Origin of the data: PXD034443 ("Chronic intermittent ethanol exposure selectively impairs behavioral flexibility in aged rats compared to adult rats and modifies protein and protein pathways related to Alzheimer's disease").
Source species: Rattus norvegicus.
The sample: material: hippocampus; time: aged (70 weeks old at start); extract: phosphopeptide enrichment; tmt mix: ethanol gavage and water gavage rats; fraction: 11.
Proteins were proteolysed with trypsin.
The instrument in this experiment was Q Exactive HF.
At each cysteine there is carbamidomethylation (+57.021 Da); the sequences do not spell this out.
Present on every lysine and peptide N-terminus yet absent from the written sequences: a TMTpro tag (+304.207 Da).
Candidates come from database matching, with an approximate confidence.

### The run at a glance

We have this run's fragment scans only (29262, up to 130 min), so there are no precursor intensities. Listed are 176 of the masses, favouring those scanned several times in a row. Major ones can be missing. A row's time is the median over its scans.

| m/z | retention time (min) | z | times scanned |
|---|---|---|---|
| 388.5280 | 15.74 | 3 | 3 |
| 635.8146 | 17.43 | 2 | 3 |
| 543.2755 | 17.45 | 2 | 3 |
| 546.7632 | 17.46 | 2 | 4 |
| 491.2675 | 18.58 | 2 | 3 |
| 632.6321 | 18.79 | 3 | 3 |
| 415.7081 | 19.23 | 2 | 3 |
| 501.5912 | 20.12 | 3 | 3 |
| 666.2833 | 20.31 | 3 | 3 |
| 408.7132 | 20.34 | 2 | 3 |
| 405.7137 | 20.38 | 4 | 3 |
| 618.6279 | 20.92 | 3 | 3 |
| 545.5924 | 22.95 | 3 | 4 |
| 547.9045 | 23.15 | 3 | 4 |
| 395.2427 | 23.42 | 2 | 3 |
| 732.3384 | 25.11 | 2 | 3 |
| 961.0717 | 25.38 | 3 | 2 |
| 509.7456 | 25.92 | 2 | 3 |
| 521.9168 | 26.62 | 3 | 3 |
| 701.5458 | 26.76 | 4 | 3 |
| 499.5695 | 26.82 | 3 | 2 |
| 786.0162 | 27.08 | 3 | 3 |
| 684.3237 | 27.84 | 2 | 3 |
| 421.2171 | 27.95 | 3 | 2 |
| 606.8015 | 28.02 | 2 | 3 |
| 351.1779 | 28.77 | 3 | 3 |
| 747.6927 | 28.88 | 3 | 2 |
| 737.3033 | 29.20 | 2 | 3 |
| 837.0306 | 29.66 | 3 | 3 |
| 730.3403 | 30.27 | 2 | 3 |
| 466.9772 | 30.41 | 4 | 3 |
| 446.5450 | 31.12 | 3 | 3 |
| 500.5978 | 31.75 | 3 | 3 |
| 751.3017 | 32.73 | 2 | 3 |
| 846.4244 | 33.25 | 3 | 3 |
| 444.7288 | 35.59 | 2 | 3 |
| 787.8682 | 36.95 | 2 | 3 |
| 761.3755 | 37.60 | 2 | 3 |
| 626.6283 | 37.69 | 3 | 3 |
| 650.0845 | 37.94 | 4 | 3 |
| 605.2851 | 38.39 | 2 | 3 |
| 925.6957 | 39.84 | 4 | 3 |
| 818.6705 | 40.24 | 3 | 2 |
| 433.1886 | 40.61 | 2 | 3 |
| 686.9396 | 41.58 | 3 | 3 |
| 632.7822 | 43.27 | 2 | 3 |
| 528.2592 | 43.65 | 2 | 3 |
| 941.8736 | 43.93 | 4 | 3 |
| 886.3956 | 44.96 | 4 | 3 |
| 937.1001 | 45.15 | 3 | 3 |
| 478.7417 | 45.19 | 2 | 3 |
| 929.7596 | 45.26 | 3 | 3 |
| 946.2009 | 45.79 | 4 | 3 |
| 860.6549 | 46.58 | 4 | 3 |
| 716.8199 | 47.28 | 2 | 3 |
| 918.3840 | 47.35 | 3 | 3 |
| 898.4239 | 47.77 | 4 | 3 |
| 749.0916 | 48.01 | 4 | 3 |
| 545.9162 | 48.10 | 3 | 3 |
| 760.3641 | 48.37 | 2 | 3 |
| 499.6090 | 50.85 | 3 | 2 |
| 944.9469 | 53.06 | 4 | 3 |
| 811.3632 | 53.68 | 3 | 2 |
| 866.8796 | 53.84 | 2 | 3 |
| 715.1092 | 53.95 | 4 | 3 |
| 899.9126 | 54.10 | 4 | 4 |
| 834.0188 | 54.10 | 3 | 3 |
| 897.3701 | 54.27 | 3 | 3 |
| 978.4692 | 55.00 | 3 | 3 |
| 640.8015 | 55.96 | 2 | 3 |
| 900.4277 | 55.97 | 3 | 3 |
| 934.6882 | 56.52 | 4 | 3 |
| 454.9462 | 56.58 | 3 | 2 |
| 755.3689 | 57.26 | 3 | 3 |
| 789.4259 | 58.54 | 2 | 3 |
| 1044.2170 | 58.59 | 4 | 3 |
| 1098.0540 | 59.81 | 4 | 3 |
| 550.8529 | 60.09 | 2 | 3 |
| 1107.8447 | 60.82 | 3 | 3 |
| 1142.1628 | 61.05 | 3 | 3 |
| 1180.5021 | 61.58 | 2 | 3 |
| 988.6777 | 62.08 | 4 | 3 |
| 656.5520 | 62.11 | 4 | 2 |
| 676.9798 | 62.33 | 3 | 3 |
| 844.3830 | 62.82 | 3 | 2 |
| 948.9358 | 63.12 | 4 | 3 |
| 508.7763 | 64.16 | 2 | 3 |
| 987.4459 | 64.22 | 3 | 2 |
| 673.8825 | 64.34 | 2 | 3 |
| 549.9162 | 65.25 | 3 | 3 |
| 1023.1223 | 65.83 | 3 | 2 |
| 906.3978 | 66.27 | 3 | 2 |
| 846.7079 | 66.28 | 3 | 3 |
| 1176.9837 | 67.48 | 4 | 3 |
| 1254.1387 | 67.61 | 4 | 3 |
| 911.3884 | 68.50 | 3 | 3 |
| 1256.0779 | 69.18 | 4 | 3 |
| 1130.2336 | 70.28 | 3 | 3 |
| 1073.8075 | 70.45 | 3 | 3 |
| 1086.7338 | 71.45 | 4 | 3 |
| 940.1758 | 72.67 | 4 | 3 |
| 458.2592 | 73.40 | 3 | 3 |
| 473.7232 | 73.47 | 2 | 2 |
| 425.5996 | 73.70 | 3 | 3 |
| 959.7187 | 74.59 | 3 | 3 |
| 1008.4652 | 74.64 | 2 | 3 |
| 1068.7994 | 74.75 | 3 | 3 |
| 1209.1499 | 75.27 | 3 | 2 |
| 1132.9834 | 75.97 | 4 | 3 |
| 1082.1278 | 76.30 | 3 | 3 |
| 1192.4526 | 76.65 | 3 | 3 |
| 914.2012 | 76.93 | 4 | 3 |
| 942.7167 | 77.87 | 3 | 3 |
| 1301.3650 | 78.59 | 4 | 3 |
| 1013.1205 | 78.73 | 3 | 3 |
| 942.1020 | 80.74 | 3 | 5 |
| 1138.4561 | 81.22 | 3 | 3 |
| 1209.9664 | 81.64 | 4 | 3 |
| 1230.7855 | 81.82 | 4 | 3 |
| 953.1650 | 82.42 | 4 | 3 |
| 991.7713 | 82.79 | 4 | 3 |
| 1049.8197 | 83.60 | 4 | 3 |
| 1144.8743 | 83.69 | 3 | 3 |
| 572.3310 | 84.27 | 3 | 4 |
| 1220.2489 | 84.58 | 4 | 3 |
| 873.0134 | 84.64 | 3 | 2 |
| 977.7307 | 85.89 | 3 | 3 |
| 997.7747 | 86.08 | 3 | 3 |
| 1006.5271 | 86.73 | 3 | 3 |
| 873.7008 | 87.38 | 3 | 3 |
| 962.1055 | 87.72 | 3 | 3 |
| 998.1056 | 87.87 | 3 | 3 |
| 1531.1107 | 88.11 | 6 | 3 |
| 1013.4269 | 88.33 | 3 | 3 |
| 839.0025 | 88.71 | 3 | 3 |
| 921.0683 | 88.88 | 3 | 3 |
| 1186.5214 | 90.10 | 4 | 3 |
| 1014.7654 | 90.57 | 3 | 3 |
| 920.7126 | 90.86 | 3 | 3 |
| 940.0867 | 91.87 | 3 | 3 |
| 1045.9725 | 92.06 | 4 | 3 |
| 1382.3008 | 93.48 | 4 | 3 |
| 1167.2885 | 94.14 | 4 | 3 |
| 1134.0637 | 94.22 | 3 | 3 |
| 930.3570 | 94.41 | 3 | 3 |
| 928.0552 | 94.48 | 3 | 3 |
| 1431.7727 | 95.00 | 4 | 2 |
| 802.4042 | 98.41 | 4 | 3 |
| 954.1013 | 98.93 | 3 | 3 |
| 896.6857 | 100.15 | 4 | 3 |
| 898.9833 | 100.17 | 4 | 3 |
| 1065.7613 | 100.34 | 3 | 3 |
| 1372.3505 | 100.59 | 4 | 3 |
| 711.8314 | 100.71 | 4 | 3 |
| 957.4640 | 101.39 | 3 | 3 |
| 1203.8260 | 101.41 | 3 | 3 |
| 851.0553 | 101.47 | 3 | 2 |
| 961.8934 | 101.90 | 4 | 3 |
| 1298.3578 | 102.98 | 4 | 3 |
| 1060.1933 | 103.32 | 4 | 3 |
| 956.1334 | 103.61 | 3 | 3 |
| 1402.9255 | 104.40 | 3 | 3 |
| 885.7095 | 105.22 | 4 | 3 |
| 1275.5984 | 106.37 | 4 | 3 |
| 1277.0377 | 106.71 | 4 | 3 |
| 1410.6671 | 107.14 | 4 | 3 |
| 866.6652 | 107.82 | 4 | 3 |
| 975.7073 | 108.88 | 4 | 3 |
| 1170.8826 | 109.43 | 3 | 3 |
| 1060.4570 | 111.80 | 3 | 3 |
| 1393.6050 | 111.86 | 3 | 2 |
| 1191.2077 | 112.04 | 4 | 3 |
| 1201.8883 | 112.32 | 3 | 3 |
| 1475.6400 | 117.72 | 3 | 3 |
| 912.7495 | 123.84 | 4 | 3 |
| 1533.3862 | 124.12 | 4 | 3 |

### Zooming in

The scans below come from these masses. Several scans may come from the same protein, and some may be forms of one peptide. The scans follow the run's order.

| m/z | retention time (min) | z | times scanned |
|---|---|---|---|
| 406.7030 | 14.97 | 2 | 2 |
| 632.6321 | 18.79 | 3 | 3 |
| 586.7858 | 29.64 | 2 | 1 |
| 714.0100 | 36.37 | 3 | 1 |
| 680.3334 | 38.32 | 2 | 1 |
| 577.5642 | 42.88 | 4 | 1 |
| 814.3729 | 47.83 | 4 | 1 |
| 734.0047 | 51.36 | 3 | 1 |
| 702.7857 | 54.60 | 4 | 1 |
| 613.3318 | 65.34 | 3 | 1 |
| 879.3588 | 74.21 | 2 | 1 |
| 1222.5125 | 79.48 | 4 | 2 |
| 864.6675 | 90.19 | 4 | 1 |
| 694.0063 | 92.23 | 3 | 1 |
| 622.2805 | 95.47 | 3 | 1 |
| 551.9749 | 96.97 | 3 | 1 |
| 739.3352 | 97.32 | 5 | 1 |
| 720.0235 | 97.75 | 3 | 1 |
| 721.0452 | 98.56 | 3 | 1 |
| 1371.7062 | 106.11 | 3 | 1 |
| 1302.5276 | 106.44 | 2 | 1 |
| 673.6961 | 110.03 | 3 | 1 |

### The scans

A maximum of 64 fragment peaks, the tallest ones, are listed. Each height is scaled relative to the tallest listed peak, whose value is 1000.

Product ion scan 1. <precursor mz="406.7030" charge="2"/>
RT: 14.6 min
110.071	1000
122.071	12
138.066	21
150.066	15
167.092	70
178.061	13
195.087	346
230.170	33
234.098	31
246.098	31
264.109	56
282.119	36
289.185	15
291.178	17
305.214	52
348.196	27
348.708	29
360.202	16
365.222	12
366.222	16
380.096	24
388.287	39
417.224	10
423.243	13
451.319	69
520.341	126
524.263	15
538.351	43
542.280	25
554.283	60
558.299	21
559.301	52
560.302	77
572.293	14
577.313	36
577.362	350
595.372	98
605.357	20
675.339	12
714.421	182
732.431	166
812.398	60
Peptide call: no peptide assigned

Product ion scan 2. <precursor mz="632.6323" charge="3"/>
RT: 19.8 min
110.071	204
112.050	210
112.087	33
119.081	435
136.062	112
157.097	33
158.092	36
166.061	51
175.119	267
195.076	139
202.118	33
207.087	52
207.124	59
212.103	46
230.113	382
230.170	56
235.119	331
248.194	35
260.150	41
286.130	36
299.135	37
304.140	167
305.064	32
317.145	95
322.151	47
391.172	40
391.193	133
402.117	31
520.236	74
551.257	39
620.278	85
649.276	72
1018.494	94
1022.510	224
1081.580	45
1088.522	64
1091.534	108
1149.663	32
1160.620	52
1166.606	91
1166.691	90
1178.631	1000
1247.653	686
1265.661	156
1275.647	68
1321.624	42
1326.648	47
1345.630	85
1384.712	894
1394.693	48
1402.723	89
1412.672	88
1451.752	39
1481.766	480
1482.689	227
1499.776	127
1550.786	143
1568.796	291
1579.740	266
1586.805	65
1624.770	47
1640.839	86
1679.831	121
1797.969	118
Peptide call: no reliable match

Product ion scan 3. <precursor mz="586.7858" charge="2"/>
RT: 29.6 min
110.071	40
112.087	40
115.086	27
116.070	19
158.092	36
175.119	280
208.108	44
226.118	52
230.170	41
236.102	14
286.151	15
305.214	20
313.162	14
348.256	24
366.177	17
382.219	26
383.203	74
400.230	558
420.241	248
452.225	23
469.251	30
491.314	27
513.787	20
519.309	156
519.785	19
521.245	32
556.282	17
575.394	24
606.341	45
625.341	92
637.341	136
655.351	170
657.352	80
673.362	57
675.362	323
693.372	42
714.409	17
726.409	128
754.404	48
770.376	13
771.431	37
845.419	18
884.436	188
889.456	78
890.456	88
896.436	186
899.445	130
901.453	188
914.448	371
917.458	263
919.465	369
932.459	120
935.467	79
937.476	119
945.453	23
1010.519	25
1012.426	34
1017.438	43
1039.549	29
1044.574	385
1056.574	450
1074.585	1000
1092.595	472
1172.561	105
Peptide call: DVSS[Phospho]PQR
Confidence: 95%
Protein: Similar to RIKEN cDNA G630009D10 gene (Predicted) (Vash1, A6JE62)
Assignments: 400.230 = y3, 675.362 = b4-H3PO4, 175.119 = y1, 420.241 = b1, 655.351 = y6-H3PO4, 519.309 = b2, 1172.561 = precursor, 383.203 = y3-NH3, 606.341 = b3, 112.087 = R-NH3 immonium, 158.092 = y1-NH3, 469.251 = y4-H3PO4, 491.314 = a2, 382.219 = y3-H2O, 305.214 = tag ion, 556.282 = y5-H3PO4, 286.151 = y2-NH3

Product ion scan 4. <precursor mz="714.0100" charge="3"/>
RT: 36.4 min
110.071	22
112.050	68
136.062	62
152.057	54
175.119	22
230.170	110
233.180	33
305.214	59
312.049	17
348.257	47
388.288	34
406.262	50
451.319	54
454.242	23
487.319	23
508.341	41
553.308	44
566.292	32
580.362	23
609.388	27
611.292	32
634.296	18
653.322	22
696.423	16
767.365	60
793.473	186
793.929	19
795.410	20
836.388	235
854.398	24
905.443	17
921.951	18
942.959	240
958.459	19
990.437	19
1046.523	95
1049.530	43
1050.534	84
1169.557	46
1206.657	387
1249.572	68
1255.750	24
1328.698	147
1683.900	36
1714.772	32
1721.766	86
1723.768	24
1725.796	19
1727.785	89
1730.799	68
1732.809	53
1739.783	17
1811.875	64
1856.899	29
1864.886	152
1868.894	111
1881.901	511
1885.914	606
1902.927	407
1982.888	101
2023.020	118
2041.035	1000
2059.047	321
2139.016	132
Peptide call: TCSNS[Phospho]PCRPSTGK
Confidence: 99%
Protein: PHD finger protein 3 (Phf3, D3ZKI5)
Assignments: 1206.657 = y8, 836.388 = b5-H3PO4, 793.473 = y5, 1249.572 = b8-H3PO4, 767.365 = b4, 305.214 = tag ion, 451.319 = y1, 406.262 = b1, 508.341 = y2, 566.292 = b2, 609.388 = y3, 653.322 = b3, 696.423 = y4

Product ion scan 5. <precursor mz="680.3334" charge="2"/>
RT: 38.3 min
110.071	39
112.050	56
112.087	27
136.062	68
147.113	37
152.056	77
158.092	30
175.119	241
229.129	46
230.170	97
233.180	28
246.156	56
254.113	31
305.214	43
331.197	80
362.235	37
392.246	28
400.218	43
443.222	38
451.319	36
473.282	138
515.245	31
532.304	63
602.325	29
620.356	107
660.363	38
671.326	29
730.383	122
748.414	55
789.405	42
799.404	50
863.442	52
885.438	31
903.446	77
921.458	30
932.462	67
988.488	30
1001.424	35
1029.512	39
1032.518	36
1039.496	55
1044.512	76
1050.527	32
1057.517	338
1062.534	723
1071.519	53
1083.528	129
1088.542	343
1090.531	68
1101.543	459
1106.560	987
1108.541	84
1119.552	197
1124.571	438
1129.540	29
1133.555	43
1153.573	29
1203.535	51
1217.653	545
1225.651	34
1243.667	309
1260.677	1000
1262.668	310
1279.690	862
Peptide call: GTS[Phospho]QENIAR
Confidence: 85%
Protein: Phytanoyl-CoA dioxygenase, peroxisomal (Phyh, P57093)
Assignments: 175.119 = y1, 473.282 = y4, 730.383 = y6, 903.446 = b6-H3PO4, 532.304 = b3-H3PO4, 246.156 = y2, 799.404 = y7-H3PO4, 229.129 = y2-NH3, 305.214 = tag ion, 789.405 = b5-H3PO4, 660.363 = b4-H3PO4, 362.235 = b1, 1001.424 = b6, 158.092 = y1-NH3, 602.325 = y5, 671.326 = precursor-H2O++, 112.087 = R-NH3 immonium

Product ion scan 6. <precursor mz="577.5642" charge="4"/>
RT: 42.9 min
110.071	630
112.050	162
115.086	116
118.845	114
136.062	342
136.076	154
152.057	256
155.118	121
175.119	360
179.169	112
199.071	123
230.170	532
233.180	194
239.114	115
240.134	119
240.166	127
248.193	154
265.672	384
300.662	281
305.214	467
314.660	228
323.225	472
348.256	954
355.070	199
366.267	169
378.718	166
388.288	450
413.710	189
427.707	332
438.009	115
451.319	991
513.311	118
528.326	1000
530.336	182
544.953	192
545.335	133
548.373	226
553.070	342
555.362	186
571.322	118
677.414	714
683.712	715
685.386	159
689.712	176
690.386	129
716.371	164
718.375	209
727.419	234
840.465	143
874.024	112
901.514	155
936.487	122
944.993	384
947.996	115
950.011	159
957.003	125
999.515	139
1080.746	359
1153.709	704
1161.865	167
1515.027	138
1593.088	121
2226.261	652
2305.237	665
Peptide call: RS[Phospho]PEPCSKPEK
Confidence: 99%
Protein: MLLT1, super elongation complex subunit (Mllt1, M0R462)
Assignments: 451.319 = y1, 677.414 = y3, 305.214 = tag ion, 265.672 = b2-H3PO4++, 553.070 = precursor-H3PO4++++, 427.707 = b4++, 727.419 = y7++, 314.660 = b2++, 555.362 = y4++, 530.336 = b2-H3PO4, 378.718 = b4-H3PO4++, 840.465 = y9++

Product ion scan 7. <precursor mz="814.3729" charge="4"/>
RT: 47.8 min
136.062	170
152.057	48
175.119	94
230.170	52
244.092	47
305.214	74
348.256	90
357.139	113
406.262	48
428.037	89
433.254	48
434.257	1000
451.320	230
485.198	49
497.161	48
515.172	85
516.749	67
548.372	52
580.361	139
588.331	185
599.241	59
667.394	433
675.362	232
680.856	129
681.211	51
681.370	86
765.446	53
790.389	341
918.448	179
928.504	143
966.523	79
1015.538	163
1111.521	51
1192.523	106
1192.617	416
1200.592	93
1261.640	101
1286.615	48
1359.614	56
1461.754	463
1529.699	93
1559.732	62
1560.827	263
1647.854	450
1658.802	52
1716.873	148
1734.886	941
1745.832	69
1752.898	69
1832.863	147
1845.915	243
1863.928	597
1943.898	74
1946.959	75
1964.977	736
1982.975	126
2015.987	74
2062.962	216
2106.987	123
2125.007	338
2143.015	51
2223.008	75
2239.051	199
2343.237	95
Peptide call: EPGSDQNCTESSVTVS[Phospho]PEREHVAQAR
Confidence: 99%
Protein: Chromodomain-helicase-DNA-binding protein 6 (Chd6, D3ZA12)
Assignments: 434.257 = b1, 1734.886 = y16-H3PO4, 1964.977 = y18-H3PO4, 1863.928 = y17-H3PO4, 1461.754 = y13-H3PO4, 1647.854 = y15-H3PO4, 1192.617 = y10, 790.389 = b5, 2125.007 = y19-H3PO4, 1560.827 = y14-H3PO4, 675.362 = b4, 2062.962 = y18, 2239.051 = y20-H3PO4, 588.331 = b3, 918.448 = b6, 1832.863 = y16, 680.856 = y12-H3PO4++, 357.139 = internal-PGSD, 1192.523 = b8, 1261.640 = y11-H3PO4, 175.119 = y1, 966.523 = y8, 1943.898 = y17-H2O, 305.214 = tag ion, 1745.832 = y15, 1559.732 = y13, 599.241 = internal-PGSDQN, 1359.614 = y11, 1658.802 = y14, 485.198 = internal-PGSDQ, 406.262 = a1, 244.092 = internal-DQ

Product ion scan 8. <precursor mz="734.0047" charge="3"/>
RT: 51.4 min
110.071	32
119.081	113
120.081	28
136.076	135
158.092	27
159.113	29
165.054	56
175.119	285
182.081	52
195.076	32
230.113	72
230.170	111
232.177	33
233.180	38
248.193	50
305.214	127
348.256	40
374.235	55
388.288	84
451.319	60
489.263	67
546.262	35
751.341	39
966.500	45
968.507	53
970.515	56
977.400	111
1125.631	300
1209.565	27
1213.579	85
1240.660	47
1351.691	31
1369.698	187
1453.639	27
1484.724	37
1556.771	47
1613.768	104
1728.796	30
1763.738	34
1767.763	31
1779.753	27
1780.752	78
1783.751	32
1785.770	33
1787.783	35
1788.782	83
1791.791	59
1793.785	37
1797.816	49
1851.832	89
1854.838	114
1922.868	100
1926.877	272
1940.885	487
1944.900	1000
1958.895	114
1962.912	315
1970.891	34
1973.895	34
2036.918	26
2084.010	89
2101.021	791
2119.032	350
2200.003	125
Peptide call: S[Phospho]DEDEDFKQQDR
Confidence: 99%
Protein: Septin-5 (Septin5, Q9JJM9)
Assignments: 1125.631 = y6, 175.119 = y1, 1369.698 = y8, 305.214 = tag ion, 2200.003 = precursor, 977.400 = b6-H3PO4, 1613.768 = y10, 489.263 = b2-H3PO4, 1240.660 = y7, 1556.771 = b8-H3PO4, 1484.724 = y9, 546.262 = y4, 1351.691 = y8-H2O, 1728.796 = y11, 120.081 = F immonium, 158.092 = y1-NH3

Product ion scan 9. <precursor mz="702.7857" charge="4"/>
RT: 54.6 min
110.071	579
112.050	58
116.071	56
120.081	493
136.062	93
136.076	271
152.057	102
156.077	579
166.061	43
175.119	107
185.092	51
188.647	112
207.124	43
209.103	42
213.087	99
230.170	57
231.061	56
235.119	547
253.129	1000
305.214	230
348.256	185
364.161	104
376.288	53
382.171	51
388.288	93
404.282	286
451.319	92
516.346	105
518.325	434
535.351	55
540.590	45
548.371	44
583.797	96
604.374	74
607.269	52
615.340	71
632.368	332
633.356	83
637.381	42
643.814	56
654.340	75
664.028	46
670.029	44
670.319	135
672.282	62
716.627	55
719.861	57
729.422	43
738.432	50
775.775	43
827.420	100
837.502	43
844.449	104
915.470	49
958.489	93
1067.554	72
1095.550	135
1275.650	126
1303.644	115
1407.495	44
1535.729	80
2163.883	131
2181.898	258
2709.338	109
Peptide call: unassigned

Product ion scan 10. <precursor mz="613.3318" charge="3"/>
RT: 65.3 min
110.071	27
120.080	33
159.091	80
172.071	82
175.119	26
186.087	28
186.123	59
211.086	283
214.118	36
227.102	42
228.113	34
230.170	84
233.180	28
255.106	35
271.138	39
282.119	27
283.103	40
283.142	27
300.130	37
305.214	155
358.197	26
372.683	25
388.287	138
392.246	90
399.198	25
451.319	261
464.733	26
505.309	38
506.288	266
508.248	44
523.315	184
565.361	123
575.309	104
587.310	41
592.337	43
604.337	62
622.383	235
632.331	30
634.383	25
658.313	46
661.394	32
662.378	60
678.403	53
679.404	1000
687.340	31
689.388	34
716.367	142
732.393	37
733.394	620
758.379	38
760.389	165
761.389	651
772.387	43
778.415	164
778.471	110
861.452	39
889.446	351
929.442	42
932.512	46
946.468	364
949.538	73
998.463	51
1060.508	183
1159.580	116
Peptide call: SNS[Dehydrated]WQGNVGGNK
Confidence: 90%
Protein: ADAM metallopeptidase domain 22 (Adam22, A0A8I6AMW2)
Assignments: 679.404 = y4, 761.389 = b4, 733.394 = a4, 946.468 = b6, 889.446 = b5, 506.288 = b2, 451.319 = y1, 622.383 = y3, 1060.508 = b7, 305.214 = tag ion, 565.361 = y2, 1159.580 = b8, 778.471 = y5, 575.309 = b3, 392.246 = b1, 172.071 = internal-GN, 159.091 = W immonium, 949.538 = y7, 662.378 = y4-NH3, 186.123 = internal-NV-CO, 932.512 = y7-NH3, 929.442 = b6-NH3, 861.452 = a5, 271.138 = internal-GNV, 300.130 = internal-QGN, 214.118 = internal-NV, 661.394 = y4-H2O, 186.087 = internal-QG, 399.198 = internal-QGNV

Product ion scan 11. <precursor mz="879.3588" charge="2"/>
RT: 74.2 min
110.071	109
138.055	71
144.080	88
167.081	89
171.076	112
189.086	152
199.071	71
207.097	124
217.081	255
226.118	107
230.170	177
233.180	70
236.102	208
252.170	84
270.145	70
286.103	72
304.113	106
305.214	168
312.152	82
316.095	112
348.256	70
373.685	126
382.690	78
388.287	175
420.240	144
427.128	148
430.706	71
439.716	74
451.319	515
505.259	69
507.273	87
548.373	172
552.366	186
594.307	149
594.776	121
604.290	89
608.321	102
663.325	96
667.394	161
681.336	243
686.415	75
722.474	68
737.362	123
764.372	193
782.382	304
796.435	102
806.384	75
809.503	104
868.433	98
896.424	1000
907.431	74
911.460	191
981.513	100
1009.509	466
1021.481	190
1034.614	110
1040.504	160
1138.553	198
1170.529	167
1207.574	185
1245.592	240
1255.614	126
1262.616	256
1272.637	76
Peptide call: DSSSTNLES[Phospho]MDTS
Confidence: 98%
Protein: Cullin-associated NEDD8-dissociated protein 1 (Cand1, P97536)
Assignments: 896.424 = b6, 1009.509 = b7, 782.382 = b5, 681.336 = b4, 1138.553 = b8, 764.372 = b5-H2O, 1207.574 = b9-H3PO4, 305.214 = tag ion, 189.086 = y2-H2O, 594.307 = b3, 420.240 = b1, 207.097 = y2, 304.113 = y3-H2O, 981.513 = a7, 868.433 = a6, 663.325 = b4-H2O, 507.273 = b2

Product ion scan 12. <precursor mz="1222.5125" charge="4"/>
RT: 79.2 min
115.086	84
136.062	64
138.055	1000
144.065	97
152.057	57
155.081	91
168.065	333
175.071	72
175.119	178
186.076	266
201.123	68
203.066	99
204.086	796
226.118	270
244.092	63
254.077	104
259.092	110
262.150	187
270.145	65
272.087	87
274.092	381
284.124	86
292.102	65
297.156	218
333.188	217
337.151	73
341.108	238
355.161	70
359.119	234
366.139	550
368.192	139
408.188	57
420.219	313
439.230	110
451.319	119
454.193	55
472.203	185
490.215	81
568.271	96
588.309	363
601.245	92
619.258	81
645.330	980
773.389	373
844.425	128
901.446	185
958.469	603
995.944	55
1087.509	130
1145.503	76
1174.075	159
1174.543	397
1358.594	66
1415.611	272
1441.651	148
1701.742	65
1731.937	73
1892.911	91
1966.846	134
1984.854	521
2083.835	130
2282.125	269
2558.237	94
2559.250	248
Peptide call: no reliable match

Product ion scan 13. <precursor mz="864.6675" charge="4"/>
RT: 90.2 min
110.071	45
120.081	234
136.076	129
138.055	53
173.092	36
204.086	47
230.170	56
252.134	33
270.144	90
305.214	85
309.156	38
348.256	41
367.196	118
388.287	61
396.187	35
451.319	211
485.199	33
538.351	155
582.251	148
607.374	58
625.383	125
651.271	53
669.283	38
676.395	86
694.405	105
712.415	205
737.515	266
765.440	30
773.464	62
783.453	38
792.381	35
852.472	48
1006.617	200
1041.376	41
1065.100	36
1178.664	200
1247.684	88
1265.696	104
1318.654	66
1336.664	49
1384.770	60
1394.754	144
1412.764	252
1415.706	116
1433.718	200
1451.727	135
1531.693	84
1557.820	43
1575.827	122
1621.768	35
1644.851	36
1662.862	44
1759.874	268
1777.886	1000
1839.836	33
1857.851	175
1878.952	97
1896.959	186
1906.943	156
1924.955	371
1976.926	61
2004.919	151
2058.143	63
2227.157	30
Peptide call: KPGDGDSFYSDFPPGGSADS[Phospho]ASSSK
Confidence: 80%
Alternative assignments: KPGDGDSFYSDFPPGGSADSAS[Phospho]SSK, probability 10%; KPGDGDSFYSDFPPGGS[Phospho]ADSASSSK, probability 5%
The doubt is over which residue is modified.
Protein: ADAM metallopeptidase domain 22 (Adam22, A0A8I6AMW2)
Assignments, assuming the first: 1777.886 = b11, 1924.955 = b12, 1759.874 = b11-H2O, 737.515 = b1, 1412.764 = b8, 120.081 = F immonium, 451.319 = y1, 712.415 = y4, 1178.664 = b6, 1433.718 = y13-H3PO4, 1006.617 = b4, 1896.959 = a12, 1906.943 = b12-H2O, 538.351 = y2, 1394.754 = b8-H2O, 136.076 = Y immonium, 625.383 = y3, 1575.827 = b9, 694.405 = y4-H2O, 1265.696 = b7, 1247.684 = b7-H2O, 305.214 = tag ion, 1531.693 = y13, 1384.770 = a8, 607.374 = y3-H2O, 1336.664 = y12-H3PO4, 852.472 = y6-H3PO4, 1662.862 = b10, 1557.820 = b9-H2O, 309.156 = internal-PPGG, 783.453 = y5, 1644.851 = b10-H2O, 396.187 = internal-PPGGS, 252.134 = internal-PPG, 485.199 = internal-SFYS, 765.440 = y5-H2O

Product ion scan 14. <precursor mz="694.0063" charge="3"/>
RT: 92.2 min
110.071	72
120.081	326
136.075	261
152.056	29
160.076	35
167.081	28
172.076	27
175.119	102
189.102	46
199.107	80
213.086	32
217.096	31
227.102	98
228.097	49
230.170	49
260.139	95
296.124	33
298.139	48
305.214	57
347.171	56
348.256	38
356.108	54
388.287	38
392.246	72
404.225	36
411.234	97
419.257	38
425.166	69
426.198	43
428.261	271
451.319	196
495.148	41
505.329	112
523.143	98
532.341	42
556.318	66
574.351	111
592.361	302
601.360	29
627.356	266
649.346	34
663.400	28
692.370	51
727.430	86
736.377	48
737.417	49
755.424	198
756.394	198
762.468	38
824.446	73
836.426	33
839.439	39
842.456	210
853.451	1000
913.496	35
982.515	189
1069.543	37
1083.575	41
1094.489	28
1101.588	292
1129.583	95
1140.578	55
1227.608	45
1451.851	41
Peptide call: SLSYSAS[Phospho]FPEAQPGVR
Confidence: 99%
Protein: non-specific serine/threonine protein kinase (Mast4, A0ABK0M1X8)
Assignments: 853.451 = y8, 120.081 = F immonium, 592.361 = b3, 428.261 = y4, 627.356 = y6, 136.075 = Y immonium, 842.456 = b5, 755.424 = b4, 756.394 = y7, 982.515 = b7-H3PO4, 505.329 = b2, 574.351 = b3-H2O, 175.119 = y1, 227.102 = internal-PE, 411.234 = y4-NH3, 1129.583 = b8-H3PO4, 727.430 = a4, 199.107 = internal-PE-CO, 824.446 = b5-H2O, 392.246 = b1, 556.318 = y5, 305.214 = tag ion, 1140.578 = y11-H3PO4, 737.417 = b4-H2O, 298.139 = internal-PEA, 1227.608 = y12-H3PO4, 426.198 = internal-PEAQ, 1069.543 = y10-H3PO4, 913.496 = b6, 836.426 = y8-NH3

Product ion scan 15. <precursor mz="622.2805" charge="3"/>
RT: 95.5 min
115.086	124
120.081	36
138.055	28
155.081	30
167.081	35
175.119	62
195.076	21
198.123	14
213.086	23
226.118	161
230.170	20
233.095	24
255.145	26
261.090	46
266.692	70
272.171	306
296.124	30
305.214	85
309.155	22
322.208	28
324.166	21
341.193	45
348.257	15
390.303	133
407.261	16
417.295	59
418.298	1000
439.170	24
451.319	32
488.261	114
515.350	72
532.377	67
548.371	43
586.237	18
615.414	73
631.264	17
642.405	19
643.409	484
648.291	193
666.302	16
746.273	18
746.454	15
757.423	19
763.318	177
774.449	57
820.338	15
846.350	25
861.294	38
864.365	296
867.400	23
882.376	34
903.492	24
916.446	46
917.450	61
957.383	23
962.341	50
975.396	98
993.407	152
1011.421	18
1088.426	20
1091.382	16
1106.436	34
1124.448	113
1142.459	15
Peptide call: LPQMETDCFS[Phospho]PR
Confidence: 99%
Protein: Ubiquitin protein ligase E3 component n-recognin 4 (Ubr4, F1LQI5)
Assignments: 418.298 = b1, 643.409 = b3, 272.171 = y2, 864.365 = y7-H3PO4, 648.291 = y5-H3PO4, 763.318 = y6-H3PO4, 226.118 = internal-PQ, 993.407 = y8-H3PO4, 390.303 = a1, 488.261 = y4-H3PO4, 1124.448 = y9-H3PO4, 305.214 = tag ion, 615.414 = a3, 515.350 = b2, 175.119 = y1, 774.449 = b4, 962.341 = y7, 261.090 = internal-ME, 341.193 = y3-H3PO4, 861.294 = y6, 120.081 = F immonium, 255.145 = y2-NH3, 233.095 = internal-ME-CO, 439.170 = y3, 903.492 = b5, 757.423 = b4-NH3, 586.237 = y4, 746.273 = y5, 1091.382 = y8, 746.454 = a4, 198.123 = internal-PQ-CO

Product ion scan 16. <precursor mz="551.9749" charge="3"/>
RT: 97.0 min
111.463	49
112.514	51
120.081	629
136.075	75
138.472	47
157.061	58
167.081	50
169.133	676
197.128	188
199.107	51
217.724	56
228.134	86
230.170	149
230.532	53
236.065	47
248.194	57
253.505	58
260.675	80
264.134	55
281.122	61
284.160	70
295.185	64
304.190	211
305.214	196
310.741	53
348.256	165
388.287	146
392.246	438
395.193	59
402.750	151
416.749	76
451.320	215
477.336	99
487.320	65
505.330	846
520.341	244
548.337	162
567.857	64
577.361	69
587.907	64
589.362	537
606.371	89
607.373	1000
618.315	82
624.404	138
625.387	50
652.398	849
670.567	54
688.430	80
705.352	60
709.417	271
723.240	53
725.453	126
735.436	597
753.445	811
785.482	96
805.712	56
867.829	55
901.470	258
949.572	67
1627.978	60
Peptide call: SIFTPVSS[Phospho]K
Confidence: 99%
Protein: Adhesion G protein-coupled receptor B3 (Adgrb3, D4A831)
Assignments: 607.373 = y3-H3PO4, 652.398 = b3, 505.330 = b2, 753.445 = b4, 169.133 = internal-PV-CO, 120.081 = F immonium, 735.436 = b4-H2O, 392.246 = b1, 901.470 = y5, 520.341 = y2-H3PO4, 451.320 = y1, 304.190 = y3-H3PO4++, 305.214 = tag ion, 197.128 = internal-PV, 624.404 = a3, 725.453 = a4, 477.336 = a2, 618.315 = y2, 260.675 = y2-H3PO4++, 284.160 = internal-PVS, 949.572 = b6, 487.320 = b2-H2O, 705.352 = y3, 199.107 = internal-TP

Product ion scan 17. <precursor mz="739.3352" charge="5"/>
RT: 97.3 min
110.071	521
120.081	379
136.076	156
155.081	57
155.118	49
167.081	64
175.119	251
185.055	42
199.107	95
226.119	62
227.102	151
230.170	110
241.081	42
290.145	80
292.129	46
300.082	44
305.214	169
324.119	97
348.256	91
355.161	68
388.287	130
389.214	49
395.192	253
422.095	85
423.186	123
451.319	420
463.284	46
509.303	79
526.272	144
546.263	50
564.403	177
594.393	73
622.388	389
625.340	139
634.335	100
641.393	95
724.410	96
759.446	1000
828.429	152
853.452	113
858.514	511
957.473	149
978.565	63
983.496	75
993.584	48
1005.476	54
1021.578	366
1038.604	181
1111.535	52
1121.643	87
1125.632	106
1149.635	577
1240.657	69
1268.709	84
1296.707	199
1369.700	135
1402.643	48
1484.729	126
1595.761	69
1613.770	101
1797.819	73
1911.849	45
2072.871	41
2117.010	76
Relative to scan 8, this peptide measures about 1492.65 Da heavier. Shared peaks include scan 8's y1, y4, y6, y7, y8, y9 and y10.
Peptide call: FGIHVYQFPECDS[Phospho]DEDEDFKQQDR
Confidence: 99%
Protein: Septin-5 (Septin5, Q9JJM9)
Assignments: 759.446 = b4, 1149.635 = b7, 110.071 = H immonium, 858.514 = b5, 622.388 = b3, 120.081 = F immonium, 1021.578 = b6, 175.119 = y1, 1296.707 = b8, 305.214 = tag ion, 136.076 = Y immonium, 227.102 = internal-PE, 1369.700 = y8, 1484.729 = y9, 1125.632 = y6, 1613.770 = y10, 199.107 = internal-PE-CO, 1121.643 = a7, 1268.709 = a8, 290.145 = y2, 509.303 = b2, 1797.819 = y12-H3PO4, 594.393 = a3, 1595.761 = y10-H2O, 1240.657 = y7, 978.565 = y5, 546.263 = y4, 993.584 = a6, 292.129 = internal-YQ, 2072.871 = y14-H3PO4

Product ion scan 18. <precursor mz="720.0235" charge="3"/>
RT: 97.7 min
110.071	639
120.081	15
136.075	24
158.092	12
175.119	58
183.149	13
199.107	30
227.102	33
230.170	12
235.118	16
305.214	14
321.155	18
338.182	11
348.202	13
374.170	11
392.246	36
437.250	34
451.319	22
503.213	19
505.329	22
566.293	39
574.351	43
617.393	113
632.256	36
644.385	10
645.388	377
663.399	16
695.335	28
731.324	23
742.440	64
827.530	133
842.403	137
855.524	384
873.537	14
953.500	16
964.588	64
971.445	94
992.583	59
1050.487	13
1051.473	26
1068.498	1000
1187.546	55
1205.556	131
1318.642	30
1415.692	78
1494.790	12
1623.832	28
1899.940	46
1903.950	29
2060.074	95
Peptide call: SLS[Phospho]APLHPEFEEVYR
Confidence: 99%
Protein: Coiled-coil domain containing 92 (Ccdc92, A0ABK0LGU1)
Assignments: 1068.498 = y8, 110.071 = H immonium, 855.524 = b6-H3PO4, 645.388 = b4-H3PO4, 842.403 = y6, 1205.556 = y9, 971.445 = y7, 1415.692 = y11, 742.440 = b5-H3PO4, 992.583 = b7-H3PO4, 175.119 = y1, 1187.546 = y9-H2O, 574.351 = b3-H3PO4, 566.293 = y4, 632.256 = internal-PEFEE, 392.246 = b1, 437.250 = y3, 227.102 = internal-PE, 1318.642 = y10, 199.107 = internal-PE-CO, 695.335 = y5, 1623.832 = b12-H3PO4, 1051.473 = y8-NH3, 136.075 = Y immonium, 731.324 = internal-PEFEEV, 505.329 = b2, 503.213 = internal-PEFE, 321.155 = y2-NH3, 953.500 = b6, 235.118 = internal-HP, 120.081 = F immonium, 305.214 = tag ion, 1050.487 = y8-H2O, 348.202 = internal-PLH, 158.092 = y1-NH3, 1494.790 = b11-H3PO4, 374.170 = internal-PEF, 338.182 = y2

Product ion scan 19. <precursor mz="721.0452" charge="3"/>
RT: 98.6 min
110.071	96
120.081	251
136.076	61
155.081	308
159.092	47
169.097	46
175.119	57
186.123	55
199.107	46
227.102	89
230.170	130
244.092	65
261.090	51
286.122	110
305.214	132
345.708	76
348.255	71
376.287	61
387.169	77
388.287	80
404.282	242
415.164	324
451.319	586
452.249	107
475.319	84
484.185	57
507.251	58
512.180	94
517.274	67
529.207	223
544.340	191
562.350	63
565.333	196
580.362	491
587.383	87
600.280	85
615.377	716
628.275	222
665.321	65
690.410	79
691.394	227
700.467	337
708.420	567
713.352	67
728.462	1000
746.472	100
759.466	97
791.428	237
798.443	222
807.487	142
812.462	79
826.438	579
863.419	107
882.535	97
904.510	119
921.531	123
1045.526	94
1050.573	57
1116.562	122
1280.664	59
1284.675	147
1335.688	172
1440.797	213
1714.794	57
Peptide call: VAS[Phospho]ALPGMENVQEK
Confidence: 99%
Protein: Ras-related protein Rab-6B (Rab6b, A0A0G2JT78)
Assignments: 728.462 = b5-H3PO4, 615.377 = b4-H3PO4, 451.319 = y1, 826.438 = b5, 708.420 = y3, 580.362 = y2, 415.164 = internal-PGME, 155.081 = internal-PG, 404.282 = b1, 691.394 = y3-NH3, 529.207 = internal-PGMEN, 798.443 = a5, 628.275 = internal-PGMENV, 544.340 = b3-H3PO4, 1335.688 = y9, 807.487 = y4, 305.214 = tag ion, 921.531 = y5, 904.510 = y5-NH3, 286.122 = internal-PGM, 882.535 = b7-H3PO4, 475.319 = b2, 690.410 = y3-H2O, 345.708 = y3-H2O++, 713.352 = b4, 517.274 = y6-NH3++, 244.092 = internal-EN, 562.350 = y2-H2O, 376.287 = a1, 1050.573 = y6, 261.090 = internal-ME

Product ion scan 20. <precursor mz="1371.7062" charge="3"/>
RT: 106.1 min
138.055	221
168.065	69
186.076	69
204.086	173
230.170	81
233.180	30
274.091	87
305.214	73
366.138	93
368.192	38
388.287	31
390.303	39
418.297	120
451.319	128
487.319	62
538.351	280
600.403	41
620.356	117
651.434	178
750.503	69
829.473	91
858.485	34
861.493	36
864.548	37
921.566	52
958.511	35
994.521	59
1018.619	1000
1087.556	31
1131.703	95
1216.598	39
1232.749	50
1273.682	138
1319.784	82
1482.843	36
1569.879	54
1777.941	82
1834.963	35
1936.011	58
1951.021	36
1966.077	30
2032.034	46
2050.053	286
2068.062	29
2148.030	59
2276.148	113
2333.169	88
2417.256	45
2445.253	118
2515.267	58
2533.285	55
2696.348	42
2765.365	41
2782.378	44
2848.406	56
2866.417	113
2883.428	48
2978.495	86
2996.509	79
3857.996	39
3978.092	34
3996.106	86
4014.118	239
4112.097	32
Peptide call: IS[Phospho]LNDEEEEKGTNPEGLSYSTLPGNVISK
Confidence: 99%
Protein: Adhesion G protein-coupled receptor B3 (Adgrb3, D4A831)
Assignments: 1018.619 = y7, 2050.053 = b13-H3PO4, 538.351 = y2, 651.434 = y3, 451.319 = y1, 418.297 = b1, 2276.148 = b15-H3PO4, 1131.703 = y8, 829.473 = b5-H3PO4, 2333.169 = b16-H3PO4, 1319.784 = y10, 1777.941 = b10-H3PO4, 305.214 = tag ion, 750.503 = y4, 487.319 = b2-H3PO4, 2148.030 = b13, 1936.011 = b12-H3PO4, 2533.285 = b18-H3PO4, 1569.879 = y12, 921.566 = y6, 1232.749 = y9, 2696.348 = b19-H3PO4, 600.403 = b3-H3PO4, 390.303 = a1, 1216.598 = b8-H3PO4, 368.192 = internal-PGNV, 864.548 = y5, 861.493 = y14-H2O++, 1482.843 = y11, 958.511 = b6-H3PO4, 1834.963 = b11-H3PO4, 1087.556 = b7-H3PO4, 1966.077 = y16

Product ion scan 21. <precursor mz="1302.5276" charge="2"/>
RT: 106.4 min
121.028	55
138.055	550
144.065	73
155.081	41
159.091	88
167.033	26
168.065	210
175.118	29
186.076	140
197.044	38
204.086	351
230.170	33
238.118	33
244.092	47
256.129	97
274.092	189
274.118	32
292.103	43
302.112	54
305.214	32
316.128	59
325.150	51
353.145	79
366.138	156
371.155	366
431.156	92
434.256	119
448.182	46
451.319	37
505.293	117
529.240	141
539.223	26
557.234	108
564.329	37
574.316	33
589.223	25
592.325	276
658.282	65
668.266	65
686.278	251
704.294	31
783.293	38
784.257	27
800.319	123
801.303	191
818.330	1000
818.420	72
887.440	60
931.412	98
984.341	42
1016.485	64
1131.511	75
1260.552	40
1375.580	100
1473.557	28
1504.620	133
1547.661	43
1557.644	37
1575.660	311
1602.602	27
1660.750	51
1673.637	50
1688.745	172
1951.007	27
Peptide call: EASPES[Phospho]EDEDEALPGTDWEN
Confidence: 99%
Protein: Junction mediating and regulatory protein, p53 cofactor (Jmy, M0R8J3)
Assignments: 818.330 = y7, 371.155 = internal-PGTD, 1575.660 = b12-H3PO4, 592.325 = b3, 686.278 = internal-PGTDWE, 801.303 = y7-NH3, 1688.745 = b13-H3PO4, 1504.620 = b11-H3PO4, 800.319 = y7-H2O, 434.256 = b1, 505.293 = b2, 557.234 = internal-PGTDW, 931.412 = y8, 256.129 = internal-ASP, 431.156 = y3-NH3, 159.091 = W immonium, 818.420 = b5, 1016.485 = b7-H3PO4, 887.440 = b6-H3PO4, 316.128 = internal-WE, 302.112 = internal-DW, 1673.637 = b12, 244.092 = y2-H2O, 448.182 = y3, 155.081 = internal-PG, 1260.552 = b9-H3PO4, 564.329 = a3, 574.316 = b3-H2O, 238.118 = internal-ASP-H2O, 305.214 = tag ion, 274.118 = internal-DW-CO, 1473.557 = b10, 1602.602 = b11

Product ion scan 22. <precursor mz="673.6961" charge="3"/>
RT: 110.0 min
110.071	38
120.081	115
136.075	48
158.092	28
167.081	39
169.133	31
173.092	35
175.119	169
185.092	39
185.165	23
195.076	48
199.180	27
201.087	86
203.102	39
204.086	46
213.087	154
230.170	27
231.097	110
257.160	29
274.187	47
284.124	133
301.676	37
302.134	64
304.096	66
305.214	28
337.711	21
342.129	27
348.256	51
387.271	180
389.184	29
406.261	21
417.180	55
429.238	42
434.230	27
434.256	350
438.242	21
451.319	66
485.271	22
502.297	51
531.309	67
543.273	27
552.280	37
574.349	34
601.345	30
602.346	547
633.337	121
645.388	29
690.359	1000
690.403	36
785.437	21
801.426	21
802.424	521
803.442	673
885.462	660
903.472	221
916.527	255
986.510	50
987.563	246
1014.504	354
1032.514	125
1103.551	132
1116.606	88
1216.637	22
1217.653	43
Peptide call: EPAAETEALLGMDLVR
Confidence: 99%
Protein: Secernin-1 (Scrn1, Q6AY84)
Assignments: 690.359 = y6, 803.442 = y7, 885.462 = b6-H2O, 602.346 = b3, 802.424 = b5, 1014.504 = b7-H2O, 434.256 = b1, 916.527 = y8, 987.563 = y9, 903.472 = b6, 387.271 = y3, 175.119 = y1, 213.087 = internal-ET-H2O, 284.124 = internal-AET-H2O, 1103.551 = b8, 1032.514 = b7, 633.337 = y5, 231.097 = internal-ET, 1116.606 = y10, 201.087 = internal-AE, 531.309 = b2, 304.096 = internal-GMD, 302.134 = internal-AET, 417.180 = internal-LGMD, 502.297 = y4, 274.187 = y2, 1217.653 = y11, 203.102 = internal-ET-CO, 173.092 = internal-AE-CO, 574.349 = a3, 257.160 = y2-NH3, 305.214 = tag ion, 158.092 = y1-NH3, 485.271 = y4-NH3, 1216.637 = b9, 406.261 = a1, 785.437 = y7-H2O

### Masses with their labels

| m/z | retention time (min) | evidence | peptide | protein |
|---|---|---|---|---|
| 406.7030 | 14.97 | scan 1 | unknown | - |
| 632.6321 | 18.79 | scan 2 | unknown | - |
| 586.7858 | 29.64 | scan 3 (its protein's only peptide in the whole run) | DVSS[Phospho]PQR | Vash1 (rests on one peptide) |
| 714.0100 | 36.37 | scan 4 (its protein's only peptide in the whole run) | TCSNS[Phospho]PCRPSTGK | Phf3 (rests on one peptide) |
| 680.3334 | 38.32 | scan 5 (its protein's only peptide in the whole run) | GTS[Phospho]QENIAR | Phyh (rests on one peptide) |
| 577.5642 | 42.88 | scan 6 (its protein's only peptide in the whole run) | RS[Phospho]PEPCSKPEK | Mllt1 (rests on one peptide) |
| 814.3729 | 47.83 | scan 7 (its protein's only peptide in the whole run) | EPGSDQNCTESSVTVS[Phospho]PEREHVAQAR | Chd6 (rests on one peptide) |
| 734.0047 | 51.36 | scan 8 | S[Phospho]DEDEDFKQQDR | Septin5 |
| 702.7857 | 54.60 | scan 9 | unknown | - |
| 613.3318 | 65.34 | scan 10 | SNS[Dehydrated]WQGNVGGNK | Adam22 |
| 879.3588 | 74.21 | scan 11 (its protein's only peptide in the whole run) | DSSSTNLES[Phospho]MDTS | Cand1 (rests on one peptide) |
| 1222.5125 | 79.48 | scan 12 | unknown | - |
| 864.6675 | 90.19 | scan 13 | KPGDGDSFYSDFPPGGSADS[Phospho]ASSSK (site uncertain) | Adam22 |
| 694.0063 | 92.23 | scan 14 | SLSYSAS[Phospho]FPEAQPGVR | Mast4 |
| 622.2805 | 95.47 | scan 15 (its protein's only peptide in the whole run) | LPQMETDCFS[Phospho]PR | Ubr4 (rests on one peptide) |
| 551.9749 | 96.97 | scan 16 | SIFTPVSS[Phospho]K | Adgrb3 |
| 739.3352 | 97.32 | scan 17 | FGIHVYQFPECDS[Phospho]DEDEDFKQQDR | Septin5 |
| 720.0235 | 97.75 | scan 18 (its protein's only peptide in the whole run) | SLS[Phospho]APLHPEFEEVYR | Ccdc92 (rests on one peptide) |
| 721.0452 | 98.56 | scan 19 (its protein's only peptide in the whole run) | VAS[Phospho]ALPGMENVQEK | Rab6b (rests on one peptide) |
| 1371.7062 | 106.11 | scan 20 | IS[Phospho]LNDEEEEKGTNPEGLSYSTLPGNVISK | Adgrb3 |
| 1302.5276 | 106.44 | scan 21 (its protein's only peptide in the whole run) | EASPES[Phospho]EDEDEALPGTDWEN | Jmy (rests on one peptide) |
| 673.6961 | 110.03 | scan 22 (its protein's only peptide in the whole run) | EPAAETEALLGMDLVR | Scrn1 (rests on one peptide) |

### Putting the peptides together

- Scans 8 and 17: 2 peptides of Septin-5 (Septin5, Q9JJM9). These scans cover residues 213-236 of its 369 residues.
- Scans 10 and 13: 2 peptides of ADAM metallopeptidase domain 22 (Adam22, A0A8I6AMW2). These scans cover residues 774-798 and 858-869 of its 932 residues.
- Scans 16 and 20: 2 peptides of Adhesion G protein-coupled receptor B3 (Adgrb3, D4A831). These scans cover residues 744-752 and 1219-1247 of its 1522 residues.